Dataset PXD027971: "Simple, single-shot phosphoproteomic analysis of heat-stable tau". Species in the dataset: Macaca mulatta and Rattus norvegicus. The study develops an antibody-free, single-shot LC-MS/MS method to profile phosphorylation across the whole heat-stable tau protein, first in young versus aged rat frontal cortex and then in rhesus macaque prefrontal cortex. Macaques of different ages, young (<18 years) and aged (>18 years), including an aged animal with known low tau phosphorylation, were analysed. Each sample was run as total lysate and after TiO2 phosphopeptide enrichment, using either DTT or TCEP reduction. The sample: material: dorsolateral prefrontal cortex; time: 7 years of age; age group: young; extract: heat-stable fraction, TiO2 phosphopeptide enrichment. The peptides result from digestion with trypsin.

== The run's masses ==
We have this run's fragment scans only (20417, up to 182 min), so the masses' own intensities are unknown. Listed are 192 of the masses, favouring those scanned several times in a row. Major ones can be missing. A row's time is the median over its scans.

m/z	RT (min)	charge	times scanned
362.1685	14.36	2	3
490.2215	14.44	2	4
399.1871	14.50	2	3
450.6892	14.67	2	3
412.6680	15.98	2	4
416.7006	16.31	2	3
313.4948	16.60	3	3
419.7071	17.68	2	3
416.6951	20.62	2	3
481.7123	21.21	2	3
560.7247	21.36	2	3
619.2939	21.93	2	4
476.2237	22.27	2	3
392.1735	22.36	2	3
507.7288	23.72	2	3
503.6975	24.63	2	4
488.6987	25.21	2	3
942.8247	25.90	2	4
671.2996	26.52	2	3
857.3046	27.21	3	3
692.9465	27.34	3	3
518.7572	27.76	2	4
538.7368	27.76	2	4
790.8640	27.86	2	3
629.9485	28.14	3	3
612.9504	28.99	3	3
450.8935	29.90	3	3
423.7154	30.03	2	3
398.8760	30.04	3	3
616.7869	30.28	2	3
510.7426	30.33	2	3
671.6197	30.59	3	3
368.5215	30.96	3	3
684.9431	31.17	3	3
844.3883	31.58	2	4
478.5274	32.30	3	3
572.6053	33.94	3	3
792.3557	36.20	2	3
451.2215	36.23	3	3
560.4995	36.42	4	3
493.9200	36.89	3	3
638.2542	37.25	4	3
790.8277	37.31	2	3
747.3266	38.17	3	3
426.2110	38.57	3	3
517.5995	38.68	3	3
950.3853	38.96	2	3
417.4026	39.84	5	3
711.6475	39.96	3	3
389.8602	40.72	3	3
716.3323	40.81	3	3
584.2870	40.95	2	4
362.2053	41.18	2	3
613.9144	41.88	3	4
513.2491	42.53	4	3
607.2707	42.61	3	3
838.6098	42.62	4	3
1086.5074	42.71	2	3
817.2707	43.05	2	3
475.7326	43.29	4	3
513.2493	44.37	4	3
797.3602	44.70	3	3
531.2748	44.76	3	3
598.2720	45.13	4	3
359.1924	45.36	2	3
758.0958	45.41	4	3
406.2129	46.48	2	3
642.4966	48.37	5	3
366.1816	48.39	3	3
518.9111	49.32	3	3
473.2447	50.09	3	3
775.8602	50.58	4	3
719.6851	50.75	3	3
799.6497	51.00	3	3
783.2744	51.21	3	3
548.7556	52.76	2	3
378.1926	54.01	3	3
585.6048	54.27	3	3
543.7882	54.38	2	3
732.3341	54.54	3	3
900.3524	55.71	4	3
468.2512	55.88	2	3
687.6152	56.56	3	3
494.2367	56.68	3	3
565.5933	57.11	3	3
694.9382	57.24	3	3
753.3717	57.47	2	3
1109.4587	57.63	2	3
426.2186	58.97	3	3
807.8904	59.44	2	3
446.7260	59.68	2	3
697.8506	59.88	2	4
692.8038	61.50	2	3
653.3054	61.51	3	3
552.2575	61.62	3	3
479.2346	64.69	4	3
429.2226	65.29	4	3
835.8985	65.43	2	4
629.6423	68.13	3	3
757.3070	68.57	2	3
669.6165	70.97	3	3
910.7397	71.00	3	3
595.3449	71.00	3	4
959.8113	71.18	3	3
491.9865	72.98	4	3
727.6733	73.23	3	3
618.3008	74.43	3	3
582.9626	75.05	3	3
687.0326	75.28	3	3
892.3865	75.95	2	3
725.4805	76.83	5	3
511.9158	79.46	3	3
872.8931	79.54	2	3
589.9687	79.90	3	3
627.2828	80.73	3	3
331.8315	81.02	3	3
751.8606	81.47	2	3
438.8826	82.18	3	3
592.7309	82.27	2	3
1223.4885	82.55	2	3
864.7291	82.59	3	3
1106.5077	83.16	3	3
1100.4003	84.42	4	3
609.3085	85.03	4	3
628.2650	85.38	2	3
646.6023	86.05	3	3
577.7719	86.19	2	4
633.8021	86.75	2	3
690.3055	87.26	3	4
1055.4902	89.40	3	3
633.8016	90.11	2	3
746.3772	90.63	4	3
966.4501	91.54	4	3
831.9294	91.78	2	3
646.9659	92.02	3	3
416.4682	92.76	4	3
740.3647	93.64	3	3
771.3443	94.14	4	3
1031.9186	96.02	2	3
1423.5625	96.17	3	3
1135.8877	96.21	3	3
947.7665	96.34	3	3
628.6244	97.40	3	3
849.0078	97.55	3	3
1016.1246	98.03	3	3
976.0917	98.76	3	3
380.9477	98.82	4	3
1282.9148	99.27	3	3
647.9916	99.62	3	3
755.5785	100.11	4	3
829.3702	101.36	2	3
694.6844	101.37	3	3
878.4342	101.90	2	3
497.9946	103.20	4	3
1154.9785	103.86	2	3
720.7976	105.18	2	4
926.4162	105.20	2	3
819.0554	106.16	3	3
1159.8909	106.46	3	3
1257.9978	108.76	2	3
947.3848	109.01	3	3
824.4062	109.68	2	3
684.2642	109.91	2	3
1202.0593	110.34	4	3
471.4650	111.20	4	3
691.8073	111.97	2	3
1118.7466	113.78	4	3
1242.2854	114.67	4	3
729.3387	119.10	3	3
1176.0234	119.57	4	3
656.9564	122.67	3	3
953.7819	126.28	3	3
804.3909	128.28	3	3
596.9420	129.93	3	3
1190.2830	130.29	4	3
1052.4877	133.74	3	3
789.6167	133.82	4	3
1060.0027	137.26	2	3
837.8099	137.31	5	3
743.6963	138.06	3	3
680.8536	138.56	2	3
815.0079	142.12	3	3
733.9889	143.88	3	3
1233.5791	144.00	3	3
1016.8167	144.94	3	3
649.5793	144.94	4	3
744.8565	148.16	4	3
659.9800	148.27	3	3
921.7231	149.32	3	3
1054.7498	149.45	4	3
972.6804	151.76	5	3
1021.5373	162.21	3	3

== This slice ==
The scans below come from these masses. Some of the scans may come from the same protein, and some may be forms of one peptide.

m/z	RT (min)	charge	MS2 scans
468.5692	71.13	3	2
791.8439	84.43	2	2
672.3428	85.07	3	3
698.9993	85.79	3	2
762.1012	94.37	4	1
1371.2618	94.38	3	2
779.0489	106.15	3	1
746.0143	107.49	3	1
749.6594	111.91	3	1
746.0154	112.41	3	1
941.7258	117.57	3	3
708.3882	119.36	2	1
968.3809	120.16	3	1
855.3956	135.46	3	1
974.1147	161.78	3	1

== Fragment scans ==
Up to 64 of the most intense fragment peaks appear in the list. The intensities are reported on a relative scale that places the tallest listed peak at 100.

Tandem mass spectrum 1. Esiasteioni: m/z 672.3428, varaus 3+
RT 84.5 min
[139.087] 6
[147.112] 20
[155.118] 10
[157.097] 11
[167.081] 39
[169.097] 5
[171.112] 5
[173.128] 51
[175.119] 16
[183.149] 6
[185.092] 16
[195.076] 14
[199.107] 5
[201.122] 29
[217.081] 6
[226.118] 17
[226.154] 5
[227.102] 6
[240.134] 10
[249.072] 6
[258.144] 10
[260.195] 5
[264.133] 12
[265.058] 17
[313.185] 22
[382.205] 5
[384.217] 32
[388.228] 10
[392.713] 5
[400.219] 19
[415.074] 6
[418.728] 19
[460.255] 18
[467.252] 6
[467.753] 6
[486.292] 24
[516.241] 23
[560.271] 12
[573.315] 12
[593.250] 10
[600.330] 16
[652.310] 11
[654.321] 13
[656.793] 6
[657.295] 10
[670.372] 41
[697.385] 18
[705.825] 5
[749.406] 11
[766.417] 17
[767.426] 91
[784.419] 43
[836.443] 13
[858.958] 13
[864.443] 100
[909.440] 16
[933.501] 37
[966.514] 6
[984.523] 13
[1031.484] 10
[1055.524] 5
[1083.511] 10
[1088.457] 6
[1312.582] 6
Plausible peptides: {"LSPSKSPSLSPS(ph)PPSPLEK": "99%"}
From: Microtubule-associated protein 1B (EGK_16567, G7MU92)
Ions assigned: 147.11: y1 | 486.29: y4 | 573.32: y5 | 670.37: y6 | 767.43: y7 | 384.22: y7^2 | 1031.48: y9 | 516.24: y9^2 | 201.12: b2 | 600.33: b6 | 697.39: b7 | 784.42: b8 | 392.71: b8^2 | 984.52: b10 | 258.14: y2-H2O | 749.41: y7-H2O | 836.44: y8-H3PO4 | 418.73: y8-H3PO4^2 | 933.50: y9-H3PO4 | 467.25: y9-H3PO4^2 | 858.96: y17-H3PO4^2 | 766.42: b8-H2O | 966.51: b10-H2O | 173.13: a2 | 157.10: internal SP-CO | 167.08: internal SP-H2O | 185.09: internal SP | 265.06: internal PS(ph) | 313.19: internal PSK | 400.22: internal SPSK | 467.75: y9-H3PO4^2 iso1

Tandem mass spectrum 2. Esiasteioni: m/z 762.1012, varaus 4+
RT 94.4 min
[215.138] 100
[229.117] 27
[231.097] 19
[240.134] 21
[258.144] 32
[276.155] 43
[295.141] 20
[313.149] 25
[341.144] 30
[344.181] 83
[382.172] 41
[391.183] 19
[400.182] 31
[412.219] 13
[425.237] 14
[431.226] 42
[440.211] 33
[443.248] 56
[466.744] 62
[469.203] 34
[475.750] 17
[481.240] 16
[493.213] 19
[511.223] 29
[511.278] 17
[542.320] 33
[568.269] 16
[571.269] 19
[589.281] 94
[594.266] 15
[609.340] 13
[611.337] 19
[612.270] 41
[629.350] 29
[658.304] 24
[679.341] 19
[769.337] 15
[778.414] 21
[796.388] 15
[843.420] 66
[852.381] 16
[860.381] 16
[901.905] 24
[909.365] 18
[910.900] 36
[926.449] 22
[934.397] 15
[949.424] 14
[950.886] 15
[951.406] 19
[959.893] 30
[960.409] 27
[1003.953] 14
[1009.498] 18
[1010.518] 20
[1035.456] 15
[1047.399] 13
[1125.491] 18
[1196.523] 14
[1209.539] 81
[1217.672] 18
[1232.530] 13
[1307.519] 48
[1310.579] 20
Plausible peptides: {"TLEVVSPSQSVTGSAGHTPYYQS(ph)PTDEK": "99%"}
From: Microtubule-associated protein 1B (EGK_16567, G7MU92)
Ions assigned: 276.16: y2 | 391.18: y3 | 589.28: y5 | 295.14: y5^2 | 1047.40: y8 | 1307.52: y10 | 909.37: y16^2 | 959.89: y17^2 | 215.14: b2 | 344.18: b3 | 443.25: b4 | 542.32: b5 | 629.35: b6 | 258.14: y2-H2O | 571.27: y5-H2O | 658.30: y6-H3PO4 | 949.42: y8-H3PO4 | 1209.54: y10-H3PO4 | 1310.58: y11-H3PO4 | 860.38: y16-H3PO4^2 | 910.90: y17-H3PO4^2 | 950.89: y17-H2O^2 | 1003.95: y19-H3PO4^2 | 425.24: b4-H2O | 611.34: b6-H2O | 1010.52: b10-H2O | 229.12: internal EV | 313.15: internal PSQ | 400.18: internal SPSQ

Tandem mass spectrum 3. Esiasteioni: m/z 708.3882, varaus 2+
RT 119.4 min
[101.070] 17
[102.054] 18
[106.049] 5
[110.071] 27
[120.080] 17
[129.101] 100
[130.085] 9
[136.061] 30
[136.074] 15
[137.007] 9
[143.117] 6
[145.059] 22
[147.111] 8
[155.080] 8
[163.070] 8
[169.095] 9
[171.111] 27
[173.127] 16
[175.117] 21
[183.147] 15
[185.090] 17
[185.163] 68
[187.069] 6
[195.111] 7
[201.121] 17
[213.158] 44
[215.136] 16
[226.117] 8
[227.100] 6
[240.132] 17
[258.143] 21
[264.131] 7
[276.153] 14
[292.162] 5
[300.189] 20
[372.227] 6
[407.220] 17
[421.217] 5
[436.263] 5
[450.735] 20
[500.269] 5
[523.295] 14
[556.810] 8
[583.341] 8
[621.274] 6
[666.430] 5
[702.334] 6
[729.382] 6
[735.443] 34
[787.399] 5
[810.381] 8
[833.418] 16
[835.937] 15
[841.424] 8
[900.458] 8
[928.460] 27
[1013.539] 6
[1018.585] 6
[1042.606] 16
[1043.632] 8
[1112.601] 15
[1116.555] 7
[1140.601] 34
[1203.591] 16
Plausible peptides: {"VLSPLRS(ph)PPLIGS": "98%"}
From: Microtubule-associated protein 1B (EGK_16567, G7MU92)
Ions assigned: 106.05: y1 | 163.07: y2 | 276.15: y3 | 583.34: y6 | 1116.56: y10 | 1203.59: y11 | 213.16: b2 | 300.19: b3 | 666.43: b6 | 833.42: b7 | 1140.60: b10 | 145.06: y2-H2O | 258.14: y3-H2O | 1018.59: y10-H3PO4 | 735.44: b7-H3PO4 | 185.16: a2

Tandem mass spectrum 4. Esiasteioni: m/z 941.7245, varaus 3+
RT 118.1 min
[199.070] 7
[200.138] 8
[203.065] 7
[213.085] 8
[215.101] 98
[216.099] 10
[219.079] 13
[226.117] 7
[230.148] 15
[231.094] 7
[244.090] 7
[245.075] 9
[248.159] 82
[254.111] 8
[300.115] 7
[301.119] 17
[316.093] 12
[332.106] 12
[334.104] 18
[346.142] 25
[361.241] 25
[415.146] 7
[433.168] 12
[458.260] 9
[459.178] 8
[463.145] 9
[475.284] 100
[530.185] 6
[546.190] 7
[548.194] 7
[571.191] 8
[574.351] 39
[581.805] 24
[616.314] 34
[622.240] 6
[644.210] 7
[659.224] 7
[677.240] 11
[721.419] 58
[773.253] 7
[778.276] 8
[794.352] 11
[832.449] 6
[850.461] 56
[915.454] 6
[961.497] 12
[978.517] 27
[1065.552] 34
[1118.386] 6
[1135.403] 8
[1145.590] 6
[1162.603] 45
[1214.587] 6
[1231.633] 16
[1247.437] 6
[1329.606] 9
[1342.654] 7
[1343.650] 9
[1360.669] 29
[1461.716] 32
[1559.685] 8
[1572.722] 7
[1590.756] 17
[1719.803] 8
Plausible peptides: {"DVMSDETNNEETES(ph)PSQEFVNITK": "99%"}
From: Microtubule-associated protein 1B (EGK_16567, G7MU92)
Ions assigned: 248.16: y2 | 361.24: y3 | 475.28: y4 | 574.35: y5 | 721.42: y6 | 850.46: y7 | 978.52: y8 | 1065.55: y9 | 1162.60: y10 | 581.81: y10^2 | 1329.61: y11 | 1559.69: y13 | 215.10: b2 | 346.14: b3 | 433.17: b4 | 548.19: b5 | 677.24: b6 | 1135.40: b10 | 230.15: y2-H2O | 458.26: y4-NH3 | 832.45: y7-H2O | 961.50: y8-NH3 | 1231.63: y11-H3PO4 | 616.31: y11-H3PO4^2 | 1360.67: y12-H3PO4 | 1461.72: y13-H3PO4 | 1590.76: y14-H3PO4 | 1719.80: y15-H3PO4 | 530.19: b5-H2O | 659.22: b6-H2O | 1118.39: b10-NH3 | 1247.44: b11-NH3 | 203.07: internal SD | 213.09: internal ET-H2O | 219.08: internal MS | 231.09: internal ET | 244.09: internal NE | 245.08: internal DE | 316.09: internal MSD-H2O | 332.11: internal SDE | 334.10: internal MSD | 459.18: internal ETNN | 463.15: internal MSDE

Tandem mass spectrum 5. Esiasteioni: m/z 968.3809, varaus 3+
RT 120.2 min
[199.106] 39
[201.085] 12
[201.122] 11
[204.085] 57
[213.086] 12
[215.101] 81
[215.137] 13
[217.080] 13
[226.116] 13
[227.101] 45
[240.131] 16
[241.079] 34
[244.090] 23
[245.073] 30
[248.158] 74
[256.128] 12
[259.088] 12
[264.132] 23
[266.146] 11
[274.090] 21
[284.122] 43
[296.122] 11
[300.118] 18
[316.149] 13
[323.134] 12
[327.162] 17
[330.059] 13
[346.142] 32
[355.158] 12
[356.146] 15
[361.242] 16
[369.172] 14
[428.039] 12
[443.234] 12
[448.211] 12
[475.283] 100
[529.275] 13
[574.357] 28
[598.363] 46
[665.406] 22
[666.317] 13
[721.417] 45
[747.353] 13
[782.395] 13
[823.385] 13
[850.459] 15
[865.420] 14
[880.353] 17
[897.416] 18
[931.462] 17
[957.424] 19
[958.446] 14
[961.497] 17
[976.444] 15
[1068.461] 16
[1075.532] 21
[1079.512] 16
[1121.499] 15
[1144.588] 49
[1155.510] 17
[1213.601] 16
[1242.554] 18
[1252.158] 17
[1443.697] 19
Against scan 4, the neutral mass is about 79.97 Da heavier. Shared peaks include scan 4's b2, b3, y2, y3, y4, y5, y6 and y7. Shifted by that mass: scan 4's y10 to 1242.55.
Plausible peptides: {"DVMSDETNNEETES(ph)PS(ph)QEFVNITK": "70%", "DVMSDETNNEET(ph)ESPS(ph)QEFVNITK": "10%", "DVMSDET(ph)NNEETESPS(ph)QEFVNITK": "5%", "DVMS(ph)DETNNEETESPS(ph)QEFVNITK": "5%"}
From: Microtubule-associated protein 1B (EGK_16567, G7MU92)
Ions assigned under the best match: 248.16: y2 | 361.24: y3 | 475.28: y4 | 574.36: y5 | 721.42: y6 | 850.46: y7 | 1242.55: y10 | 215.10: b2 | 346.14: b3 | 961.50: y8-NH3 | 1144.59: y10-H3PO4

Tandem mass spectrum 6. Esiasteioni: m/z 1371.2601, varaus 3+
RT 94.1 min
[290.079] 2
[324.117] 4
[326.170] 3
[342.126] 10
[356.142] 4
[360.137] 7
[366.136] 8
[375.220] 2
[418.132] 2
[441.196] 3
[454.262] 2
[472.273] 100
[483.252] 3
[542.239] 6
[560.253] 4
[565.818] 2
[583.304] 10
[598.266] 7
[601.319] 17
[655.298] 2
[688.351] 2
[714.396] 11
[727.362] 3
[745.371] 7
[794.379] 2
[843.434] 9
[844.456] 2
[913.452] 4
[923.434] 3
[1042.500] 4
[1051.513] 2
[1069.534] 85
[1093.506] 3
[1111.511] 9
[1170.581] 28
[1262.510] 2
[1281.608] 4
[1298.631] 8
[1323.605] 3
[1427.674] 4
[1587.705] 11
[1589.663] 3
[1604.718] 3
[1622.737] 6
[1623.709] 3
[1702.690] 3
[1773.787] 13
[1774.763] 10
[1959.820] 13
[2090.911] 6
Plausible peptides: {"ETEVTKGPAES(ph)PDEGITTTEGEGEC(cam)EQTPEELEPVEK": "95%"}
From: Microtubule-associated protein 1B (EGK_16567, G7MU92)
Ions assigned: 375.22: y3 | 472.27: y4 | 601.32: y5 | 714.40: y6 | 843.43: y7 | 1069.53: y9 | 1170.58: y10 | 1298.63: y11 | 1427.67: y12 | 1587.71: y13 | 1773.79: y15 | 1959.82: y17 | 360.14: b3 | 560.25: b5 | 688.35: b6 | 745.37: b7 | 913.45: b9 | 1042.50: b10 | 454.26: y4-H2O | 583.30: y5-H2O | 1051.51: y9-H2O | 1281.61: y11-NH3 | 342.13: b3-H2O | 441.20: b4-H2O | 542.24: b5-H2O | 727.36: b7-H2O | 1111.51: b11-H3PO4 | 1323.61: b13-H3PO4 | 1589.66: b15-H2O | 1622.74: b16-H3PO4 | 1702.69: b16-H2O | 290.08: internal EC(cam) | 326.17: internal EPV | 356.14: internal PEE | 598.27: internal PEELE

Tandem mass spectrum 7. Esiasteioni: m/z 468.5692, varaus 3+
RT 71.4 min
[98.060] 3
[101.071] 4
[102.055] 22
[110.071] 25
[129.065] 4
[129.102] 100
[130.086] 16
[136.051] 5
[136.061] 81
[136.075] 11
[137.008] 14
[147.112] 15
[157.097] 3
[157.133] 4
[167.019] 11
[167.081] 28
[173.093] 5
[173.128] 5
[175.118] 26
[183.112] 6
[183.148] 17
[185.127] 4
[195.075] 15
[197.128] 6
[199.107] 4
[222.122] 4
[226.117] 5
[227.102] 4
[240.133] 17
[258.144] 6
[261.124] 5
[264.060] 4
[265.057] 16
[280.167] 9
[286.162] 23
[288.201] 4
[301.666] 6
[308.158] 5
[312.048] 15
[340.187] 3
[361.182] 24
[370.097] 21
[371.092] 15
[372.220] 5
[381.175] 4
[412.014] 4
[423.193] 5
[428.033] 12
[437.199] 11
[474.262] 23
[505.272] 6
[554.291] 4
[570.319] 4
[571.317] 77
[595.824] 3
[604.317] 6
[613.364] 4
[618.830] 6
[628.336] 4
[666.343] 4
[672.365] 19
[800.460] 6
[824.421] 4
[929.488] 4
Plausible peptides: {"PS(ph)PIEKTPLGER": "50%", "PS(ph)PLEKTPLGER": "50%"}
From: Microtubule-associated protein 1B (EGK_16567, G7MU92)
Ions assigned under the best match: 175.12: y1 | 361.18: y3 | 474.26: y4 | 571.32: y5 | 286.16: y5^2 | 672.37: y6 | 800.46: y7 | 570.32: y10^2 | 265.06: b2 | 554.29: y5-NH3 | 167.08: b2-H3PO4 | 340.19: internal PIE | 102.06: immonium E

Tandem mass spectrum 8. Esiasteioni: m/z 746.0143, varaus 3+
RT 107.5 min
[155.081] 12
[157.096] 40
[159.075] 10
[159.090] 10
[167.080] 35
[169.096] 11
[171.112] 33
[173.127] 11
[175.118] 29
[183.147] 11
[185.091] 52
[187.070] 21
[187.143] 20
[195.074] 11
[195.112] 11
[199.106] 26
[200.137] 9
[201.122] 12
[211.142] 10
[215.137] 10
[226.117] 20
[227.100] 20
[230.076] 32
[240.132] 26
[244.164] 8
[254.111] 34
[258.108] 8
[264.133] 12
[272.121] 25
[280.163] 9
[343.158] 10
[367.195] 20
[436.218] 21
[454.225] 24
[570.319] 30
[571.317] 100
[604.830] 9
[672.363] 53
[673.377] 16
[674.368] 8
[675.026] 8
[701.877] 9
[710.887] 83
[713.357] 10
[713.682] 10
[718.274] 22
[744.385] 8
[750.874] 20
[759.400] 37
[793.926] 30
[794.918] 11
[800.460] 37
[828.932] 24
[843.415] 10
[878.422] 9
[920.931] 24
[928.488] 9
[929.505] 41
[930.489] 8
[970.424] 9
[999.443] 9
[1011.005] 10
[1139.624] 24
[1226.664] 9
Plausible peptides: {"SPSLS(ph)PS(ph)PPSPIEKTPLGER": "45%", "SPSLS(ph)PS(ph)PPSPLEKTPLGER": "45%", "SPSLS(ph)PSPPS(ph)PIEKTPLGER": "5%"}
From: Microtubule-associated protein 1B (EGK_16567, G7MU92)
Ions assigned under the best match: 175.12: y1 | 571.32: y5 | 672.36: y6 | 800.46: y7 | 929.51: y8 | 1139.62: y10 | 570.32: y10^2 | 1226.66: y11 | 710.89: y13^2 | 185.09: b2 | 272.12: b3 | 604.83: y11-H2O^2 | 701.88: y13-H2O^2 | 793.93: y15-H3PO4^2 | 167.08: b2-H2O | 254.11: b3-H2O | 367.20: b4-H2O | 454.23: b5-H3PO4 | 718.27: b7-H3PO4 | 157.10: a2 | 713.36: parent-H3PO4^3 | 159.08: internal GE-CO | 171.11: internal LG | 173.13: internal SL-CO | 183.15: internal PI-CO | 187.07: internal GE | 195.11: internal PP | 199.11: internal TP | 201.12: internal SL | 211.14: internal PI

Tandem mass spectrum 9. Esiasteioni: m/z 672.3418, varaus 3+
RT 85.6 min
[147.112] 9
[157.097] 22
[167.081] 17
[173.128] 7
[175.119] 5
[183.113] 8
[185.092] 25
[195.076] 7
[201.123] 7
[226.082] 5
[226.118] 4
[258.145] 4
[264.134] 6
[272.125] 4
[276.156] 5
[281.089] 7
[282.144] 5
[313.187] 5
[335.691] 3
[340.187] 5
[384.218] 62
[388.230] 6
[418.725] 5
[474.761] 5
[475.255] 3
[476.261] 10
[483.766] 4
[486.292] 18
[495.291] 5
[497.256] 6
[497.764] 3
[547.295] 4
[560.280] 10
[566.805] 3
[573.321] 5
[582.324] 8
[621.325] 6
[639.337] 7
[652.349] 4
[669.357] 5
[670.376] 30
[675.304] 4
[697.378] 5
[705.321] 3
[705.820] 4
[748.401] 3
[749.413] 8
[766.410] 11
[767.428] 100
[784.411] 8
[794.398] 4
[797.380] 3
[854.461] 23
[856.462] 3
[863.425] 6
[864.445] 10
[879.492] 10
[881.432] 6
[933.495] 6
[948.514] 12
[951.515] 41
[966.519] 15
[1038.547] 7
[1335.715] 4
The same precursor as scan 1. A modification may sit on another residue here, which would move the fragments between the two sites. Shared peaks include that scan's y1, y4, y5, y6, y7 and y7^2.
Plausible peptides: {"LS(ph)PSKSPSLSPSPPSPLEK": "60%", "LSPSKS(ph)PSLSPSPPSPLEK": "20%", "LSPS(ph)KSPSLSPSPPSPLEK": "15%"}
From: Microtubule-associated protein 1B (EGK_16567, G7MU92)
Ions assigned under the best match: 147.11: y1 | 276.16: y2 | 486.29: y4 | 573.32: y5 | 670.38: y6 | 335.69: y6^2 | 767.43: y7 | 384.22: y7^2 | 854.46: y8 | 951.52: y9 | 476.26: y9^2 | 1038.55: y10 | 1335.72: y13 | 281.09: b2 | 258.15: y2-H2O | 749.41: y7-H2O | 418.73: y8-H2O^2 | 933.50: y9-H2O | 183.11: b2-H3PO4 | 495.29: b5-H3PO4 | 582.32: b6-H3PO4 | 766.41: b8-H3PO4 | 879.49: b9-H3PO4 | 966.52: b10-H3PO4 | 483.77: b10-H3PO4^2 | 157.10: internal PS-CO | 167.08: internal PS-H2O | 173.13: internal SL-CO | 185.09: internal PS | 201.12: internal SL | 264.13: internal PSP-H2O | 272.13: internal SPS | 282.14: internal PSP | 313.19: internal PSK | 340.19: internal PLE | 621.33: internal PPSPLE

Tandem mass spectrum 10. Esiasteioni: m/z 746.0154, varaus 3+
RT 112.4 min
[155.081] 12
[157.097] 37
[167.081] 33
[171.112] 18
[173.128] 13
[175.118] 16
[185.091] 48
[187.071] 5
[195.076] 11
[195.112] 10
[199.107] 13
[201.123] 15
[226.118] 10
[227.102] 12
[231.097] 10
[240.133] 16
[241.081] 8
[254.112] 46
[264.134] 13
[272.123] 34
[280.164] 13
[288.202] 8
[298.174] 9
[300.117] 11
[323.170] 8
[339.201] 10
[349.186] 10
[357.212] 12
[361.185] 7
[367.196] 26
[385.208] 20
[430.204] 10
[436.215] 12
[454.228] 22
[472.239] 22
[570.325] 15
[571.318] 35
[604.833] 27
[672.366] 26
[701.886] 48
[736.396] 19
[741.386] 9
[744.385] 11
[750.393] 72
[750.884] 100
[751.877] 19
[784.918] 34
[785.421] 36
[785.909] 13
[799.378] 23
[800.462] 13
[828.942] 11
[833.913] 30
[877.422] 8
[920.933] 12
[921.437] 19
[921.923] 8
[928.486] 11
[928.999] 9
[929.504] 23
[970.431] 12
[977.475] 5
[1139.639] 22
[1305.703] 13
Plausible peptides: {"SPSLSPS(ph)PPS(ph)PIEKTPLGER": "50%", "SPSLSPS(ph)PPS(ph)PLEKTPLGER": "50%"}
From: Microtubule-associated protein 1B (EGK_16567, G7MU92)
Ions assigned under the best match: 175.12: y1 | 361.19: y3 | 571.32: y5 | 672.37: y6 | 800.46: y7 | 929.50: y8 | 1139.64: y10 | 570.33: y10^2 | 185.09: b2 | 272.12: b3 | 385.21: b4 | 472.24: b5 | 604.83: y11-H3PO4^2 | 1305.70: y12-H3PO4 | 701.89: y13-H3PO4^2 | 833.91: y15-H3PO4^2 | 877.42: y16-H3PO4^2 | 167.08: b2-H2O | 254.11: b3-H2O | 367.20: b4-H2O | 454.23: b5-H2O | 157.10: a2 | 357.21: a4 | 171.11: internal LG | 173.13: internal SL-CO | 187.07: internal GE | 195.11: internal PP | 199.11: internal TP | 201.12: internal SL | 280.16: internal PSL-H2O | 298.17: internal PSL

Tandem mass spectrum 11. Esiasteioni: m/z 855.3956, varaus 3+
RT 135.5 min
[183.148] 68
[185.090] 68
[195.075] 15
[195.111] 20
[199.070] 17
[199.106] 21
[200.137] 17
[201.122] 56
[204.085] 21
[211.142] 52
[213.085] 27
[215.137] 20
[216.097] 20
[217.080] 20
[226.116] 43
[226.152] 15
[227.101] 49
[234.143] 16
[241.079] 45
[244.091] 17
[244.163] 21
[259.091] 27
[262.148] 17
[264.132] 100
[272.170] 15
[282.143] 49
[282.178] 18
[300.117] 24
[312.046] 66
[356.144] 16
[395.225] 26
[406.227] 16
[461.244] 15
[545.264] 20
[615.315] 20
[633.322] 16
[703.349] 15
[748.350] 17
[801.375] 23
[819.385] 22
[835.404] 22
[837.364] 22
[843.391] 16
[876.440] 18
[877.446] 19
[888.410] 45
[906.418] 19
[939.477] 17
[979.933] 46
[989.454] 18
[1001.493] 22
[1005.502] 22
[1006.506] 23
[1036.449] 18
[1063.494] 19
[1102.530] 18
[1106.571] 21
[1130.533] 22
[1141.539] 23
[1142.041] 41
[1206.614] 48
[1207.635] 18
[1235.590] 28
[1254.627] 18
Plausible peptides: {"SPPLIGSESAYESFLS(ph)ADDKASGR": "85%", "SPPLIGSESAYES(ph)FLSADDKASGR": "5%"}
From: Microtubule-associated protein 1B (EGK_16567, G7MU92)
Ions assigned under the best match: 633.32: y6 | 748.35: y7 | 819.39: y8 | 185.09: b2 | 282.14: b3 | 395.23: b4 | 939.48: b10 | 1102.53: b11 | 615.32: y6-H2O | 801.38: y8-H2O | 888.41: y9-H3PO4 | 1001.49: y10-H3PO4 | 1235.59: y12-H3PO4 | 843.39: y16-H3PO4^2 | 979.93: y19-H3PO4^2 | 1141.54: y22-H3PO4^2 | 264.13: b3-H2O | 216.10: internal ASG | 1142.04: y22-H3PO4^2 iso1

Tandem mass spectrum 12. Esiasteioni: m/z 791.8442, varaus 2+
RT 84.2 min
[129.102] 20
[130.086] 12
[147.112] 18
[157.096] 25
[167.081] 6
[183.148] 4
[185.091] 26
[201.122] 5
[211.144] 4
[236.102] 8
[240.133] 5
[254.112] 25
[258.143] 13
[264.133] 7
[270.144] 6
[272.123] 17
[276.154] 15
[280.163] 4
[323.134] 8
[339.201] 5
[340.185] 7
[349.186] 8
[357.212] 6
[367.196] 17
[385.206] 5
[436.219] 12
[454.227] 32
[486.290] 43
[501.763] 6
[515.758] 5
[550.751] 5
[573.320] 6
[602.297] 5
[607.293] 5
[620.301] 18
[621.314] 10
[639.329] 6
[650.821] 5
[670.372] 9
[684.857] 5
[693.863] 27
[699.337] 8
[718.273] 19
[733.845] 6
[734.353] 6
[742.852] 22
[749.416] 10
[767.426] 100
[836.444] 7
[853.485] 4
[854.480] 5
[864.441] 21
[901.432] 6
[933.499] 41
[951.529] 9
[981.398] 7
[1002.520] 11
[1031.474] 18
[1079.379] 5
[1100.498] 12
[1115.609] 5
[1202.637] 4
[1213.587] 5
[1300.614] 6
Plausible peptides: {"SPSLS(ph)PS(ph)PPSPIEK": "50%", "SPSLS(ph)PS(ph)PPSPLEK": "50%"}
From: Microtubule-associated protein 1B (EGK_16567, G7MU92)
Ions assigned under the best match: 147.11: y1 | 276.15: y2 | 486.29: y4 | 573.32: y5 | 670.37: y6 | 767.43: y7 | 1031.47: y9 | 185.09: b2 | 272.12: b3 | 385.21: b4 | 129.10: y1-H2O | 130.09: y1-NH3 | 258.14: y2-H2O | 749.42: y7-H2O | 836.44: y8-H3PO4 | 933.50: y9-H3PO4 | 1100.50: y10-H3PO4 | 550.75: y10-H3PO4^2 | 1213.59: y11-H3PO4 | 607.29: y11-H3PO4^2 | 1300.61: y12-H3PO4 | 699.34: y13-H3PO4^2 | 167.08: b2-H2O | 254.11: b3-H2O | 367.20: b4-H2O | 454.23: b5-H3PO4 | 718.27: b7-H3PO4 | 1079.38: b10-H2O | 157.10: a2 | 357.21: a4 | 742.85: parent-H3PO4^2 | 183.15: internal PI-CO | 201.12: internal SL | 211.14: internal PI | 340.19: internal PIE

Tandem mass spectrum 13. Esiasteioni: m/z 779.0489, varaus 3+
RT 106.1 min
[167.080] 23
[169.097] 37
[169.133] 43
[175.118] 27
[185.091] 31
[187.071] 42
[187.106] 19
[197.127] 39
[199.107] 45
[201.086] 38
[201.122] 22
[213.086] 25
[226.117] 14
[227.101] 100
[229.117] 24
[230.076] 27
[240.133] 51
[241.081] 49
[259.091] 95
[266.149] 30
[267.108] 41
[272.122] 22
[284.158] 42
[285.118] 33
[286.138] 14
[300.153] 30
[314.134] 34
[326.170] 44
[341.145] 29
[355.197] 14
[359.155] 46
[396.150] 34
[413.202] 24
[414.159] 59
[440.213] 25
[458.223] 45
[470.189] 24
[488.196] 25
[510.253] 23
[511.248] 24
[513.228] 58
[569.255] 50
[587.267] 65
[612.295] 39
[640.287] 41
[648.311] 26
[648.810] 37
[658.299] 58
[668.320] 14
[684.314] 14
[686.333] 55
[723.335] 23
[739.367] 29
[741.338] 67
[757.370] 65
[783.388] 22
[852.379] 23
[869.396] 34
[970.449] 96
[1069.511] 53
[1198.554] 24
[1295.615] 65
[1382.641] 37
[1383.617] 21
Plausible peptides: {"VSAEAEVAPVSPEVTQEVVEEH": "99%"}
From: Microtubule-associated protein 1B (EGK_16567, G7MU92)
Ions assigned: 285.12: y2 | 414.16: y3 | 513.23: y4 | 612.30: y5 | 741.34: y6 | 869.40: y7 | 970.45: y8 | 1069.51: y9 | 1198.55: y10 | 1295.62: y11 | 648.31: y11^2 | 1382.64: y12 | 187.11: b2 | 458.22: b5 | 587.27: b6 | 686.33: b7 | 757.37: b8 | 267.11: y2-H2O | 396.15: y3-H2O | 723.34: y6-H2O | 169.10: b2-H2O | 240.13: b3-H2O | 440.21: b5-H2O | 569.26: b6-H2O | 668.32: b7-H2O | 167.08: internal SP-H2O | 169.13: internal PV-CO | 185.09: internal SP | 197.13: internal PV | 199.11: internal PE-CO | 201.09: internal AE | 201.12: internal VT | 227.10: internal PE | 229.12: internal EV | 241.08: internal EE-H2O | 259.09: internal EE | 266.15: internal PVS-H2O | 272.12: internal AEA | 284.16: internal PVS | 300.15: internal AEV | 314.13: internal SPE | 326.17: internal PEV | 341.15: internal TQE-H2O | 355.20: internal APVS | 359.16: internal TQE | 413.20: internal VSPE | 510.25: internal PVSPE | 684.31: internal PEVTQE | 648.81: y11^2 iso1

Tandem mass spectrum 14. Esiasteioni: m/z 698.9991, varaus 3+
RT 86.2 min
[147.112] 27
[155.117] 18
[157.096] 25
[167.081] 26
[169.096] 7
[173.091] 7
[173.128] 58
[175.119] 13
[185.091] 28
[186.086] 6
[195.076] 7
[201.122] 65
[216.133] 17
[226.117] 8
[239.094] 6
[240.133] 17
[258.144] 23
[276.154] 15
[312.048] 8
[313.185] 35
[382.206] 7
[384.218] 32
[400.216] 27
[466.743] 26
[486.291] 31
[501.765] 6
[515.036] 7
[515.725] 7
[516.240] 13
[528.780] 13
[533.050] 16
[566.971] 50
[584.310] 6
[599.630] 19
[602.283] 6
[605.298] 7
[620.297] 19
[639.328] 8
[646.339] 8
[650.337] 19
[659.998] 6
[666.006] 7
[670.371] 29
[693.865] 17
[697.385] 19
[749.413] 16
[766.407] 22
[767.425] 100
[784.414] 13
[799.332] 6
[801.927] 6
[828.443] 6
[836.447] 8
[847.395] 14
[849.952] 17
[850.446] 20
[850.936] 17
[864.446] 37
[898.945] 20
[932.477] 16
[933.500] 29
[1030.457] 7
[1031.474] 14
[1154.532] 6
Compared with scan 1, this peptide measures about 79.97 Da heavier. Shared peaks include scan 1's b8, y1, y4, y6, y7, y7^2, y9 and y9^2.
Plausible peptides: {"LSPSKSPSLS(ph)PS(ph)PPSPLEK": "95%"}
From: Microtubule-associated protein 1B (EGK_16567, G7MU92)
Ions assigned: 147.11: y1 | 276.15: y2 | 486.29: y4 | 670.37: y6 | 767.43: y7 | 384.22: y7^2 | 1031.47: y9 | 516.24: y9^2 | 201.12: b2 | 697.39: b7 | 784.41: b8 | 258.14: y2-H2O | 749.41: y7-H2O | 836.45: y8-H3PO4 | 933.50: y9-H3PO4 | 898.95: y17-H3PO4^2 | 766.41: b8-H2O | 173.13: a2 | 157.10: internal SP-CO | 167.08: internal SP-H2O | 185.09: internal SP | 216.13: internal SK | 313.19: internal PSK | 400.22: internal SPSK

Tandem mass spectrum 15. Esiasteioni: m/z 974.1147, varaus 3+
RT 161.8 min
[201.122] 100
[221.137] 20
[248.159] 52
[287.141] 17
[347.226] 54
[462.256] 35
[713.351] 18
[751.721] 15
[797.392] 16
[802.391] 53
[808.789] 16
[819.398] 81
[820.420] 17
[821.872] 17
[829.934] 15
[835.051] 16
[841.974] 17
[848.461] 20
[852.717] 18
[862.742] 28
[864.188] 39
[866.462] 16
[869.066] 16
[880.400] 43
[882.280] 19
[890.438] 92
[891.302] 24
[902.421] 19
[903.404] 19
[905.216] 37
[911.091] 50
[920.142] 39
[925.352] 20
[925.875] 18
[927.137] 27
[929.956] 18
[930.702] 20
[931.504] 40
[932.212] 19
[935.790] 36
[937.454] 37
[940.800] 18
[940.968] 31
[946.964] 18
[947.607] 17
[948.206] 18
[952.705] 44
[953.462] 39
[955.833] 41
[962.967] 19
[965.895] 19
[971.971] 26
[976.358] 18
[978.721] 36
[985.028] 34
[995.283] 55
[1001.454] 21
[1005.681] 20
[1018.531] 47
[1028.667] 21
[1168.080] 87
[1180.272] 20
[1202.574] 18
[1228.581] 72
Plausible peptides: {"SLMSS(ph)PEDLTKDFEELKAEEVDVTK": "80%", "SLMS(ph)SPEDLTKDFEELKAEEVDVTK": "10%"}
From: Microtubule-associated protein 1B (EGK_16567, G7MU92)
Ions assigned under the best match: 248.16: y2 | 347.23: y3 | 462.26: y4 | 819.40: y7 | 890.44: y8 | 1018.53: y9 | 940.97: y16^2 | 1168.08: y20^2 | 201.12: b2 | 802.39: y7-NH3 | 1202.57: y21-H3PO4^2

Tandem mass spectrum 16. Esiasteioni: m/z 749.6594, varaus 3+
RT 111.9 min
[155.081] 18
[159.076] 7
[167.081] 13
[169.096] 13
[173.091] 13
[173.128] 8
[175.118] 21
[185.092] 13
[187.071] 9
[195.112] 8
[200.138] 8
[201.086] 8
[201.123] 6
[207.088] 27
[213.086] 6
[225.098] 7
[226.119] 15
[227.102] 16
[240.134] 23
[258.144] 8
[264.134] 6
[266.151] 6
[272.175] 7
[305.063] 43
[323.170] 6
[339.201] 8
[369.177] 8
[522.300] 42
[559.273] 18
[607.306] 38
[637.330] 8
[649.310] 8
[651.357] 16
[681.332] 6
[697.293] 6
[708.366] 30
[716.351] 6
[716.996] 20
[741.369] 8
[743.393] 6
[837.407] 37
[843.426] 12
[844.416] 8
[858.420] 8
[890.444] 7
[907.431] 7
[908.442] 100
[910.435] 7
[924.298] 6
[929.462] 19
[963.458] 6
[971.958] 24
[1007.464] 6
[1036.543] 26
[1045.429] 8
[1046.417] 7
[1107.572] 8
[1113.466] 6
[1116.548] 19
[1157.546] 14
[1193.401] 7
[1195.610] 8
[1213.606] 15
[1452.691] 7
Plausible peptides: {"HS(ph)PTEYEESAKAEADAYIR": "95%"}
From: Microtubule-associated protein 1B (EGK_16567, G7MU92)
Ions assigned: 175.12: y1 | 522.30: y4 | 637.33: y5 | 708.37: y6 | 837.41: y7 | 908.44: y8 | 1036.54: y9 | 1107.57: y10 | 1452.69: y13 | 971.96: y17^2 | 305.06: b2 | 924.30: b7 | 890.44: y8-H2O | 207.09: b2-H3PO4 | 697.29: b6-H3PO4 | 1193.40: b10-H2O | 717.00: parent-H3PO4^3 | 159.08: internal SA | 173.09: internal AE-CO | 187.07: internal AD | 200.14: internal AK | 201.09: internal AE

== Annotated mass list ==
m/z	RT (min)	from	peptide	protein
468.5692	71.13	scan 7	PS(ph)PIEKTPLGER (I or L uncertain)	Microtubule-associated protein 1B (G7MU92)
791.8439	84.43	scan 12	SPSLS(ph)PS(ph)PPSPIEK (I or L uncertain)	Microtubule-associated protein 1B (G7MU92)
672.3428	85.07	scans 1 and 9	LSPSKSPSLSPS(ph)PPSPLEK	Microtubule-associated protein 1B (G7MU92)
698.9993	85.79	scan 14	LSPSKSPSLS(ph)PS(ph)PPSPLEK	Microtubule-associated protein 1B (G7MU92)
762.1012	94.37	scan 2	TLEVVSPSQSVTGSAGHTPYYQS(ph)PTDEK	Microtubule-associated protein 1B (G7MU92)
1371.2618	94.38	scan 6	ETEVTKGPAES(ph)PDEGITTTEGEGEC(cam)EQTPEELEPVEK	Microtubule-associated protein 1B (G7MU92)
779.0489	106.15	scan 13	VSAEAEVAPVSPEVTQEVVEEH	Microtubule-associated protein 1B (G7MU92)
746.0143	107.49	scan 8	SPSLS(ph)PS(ph)PPSPIEKTPLGER (site uncertain)	Microtubule-associated protein 1B (G7MU92)
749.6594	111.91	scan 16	HS(ph)PTEYEESAKAEADAYIR	Microtubule-associated protein 1B (G7MU92)
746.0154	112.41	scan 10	SPSLSPS(ph)PPS(ph)PIEKTPLGER (I or L uncertain)	Microtubule-associated protein 1B (G7MU92)
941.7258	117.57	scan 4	DVMSDETNNEETES(ph)PSQEFVNITK	Microtubule-associated protein 1B (G7MU92)
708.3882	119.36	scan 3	VLSPLRS(ph)PPLIGS	Microtubule-associated protein 1B (G7MU92)
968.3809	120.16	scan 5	DVMSDETNNEETES(ph)PS(ph)QEFVNITK (site uncertain)	Microtubule-associated protein 1B (G7MU92)
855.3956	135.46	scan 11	SPPLIGSESAYESFLS(ph)ADDKASGR (site uncertain)	Microtubule-associated protein 1B (G7MU92)
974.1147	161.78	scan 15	SLMSS(ph)PEDLTKDFEELKAEEVDVTK (site uncertain)	Microtubule-associated protein 1B (G7MU92)

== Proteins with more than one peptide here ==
- Scans 1, 2, 3, 4, 5, 6, 7, 8, 9, 10, 11, 12, 13, 14, 15 and 16: 12 peptides of Microtubule-associated protein 1B (EGK_16567, G7MU92). These scans cover residues 828-852, 881-917, 969-987, 1141-1164, 1251-1275, 1288-1309, 1317-1344 and 1394-1423 of its 2468 residues.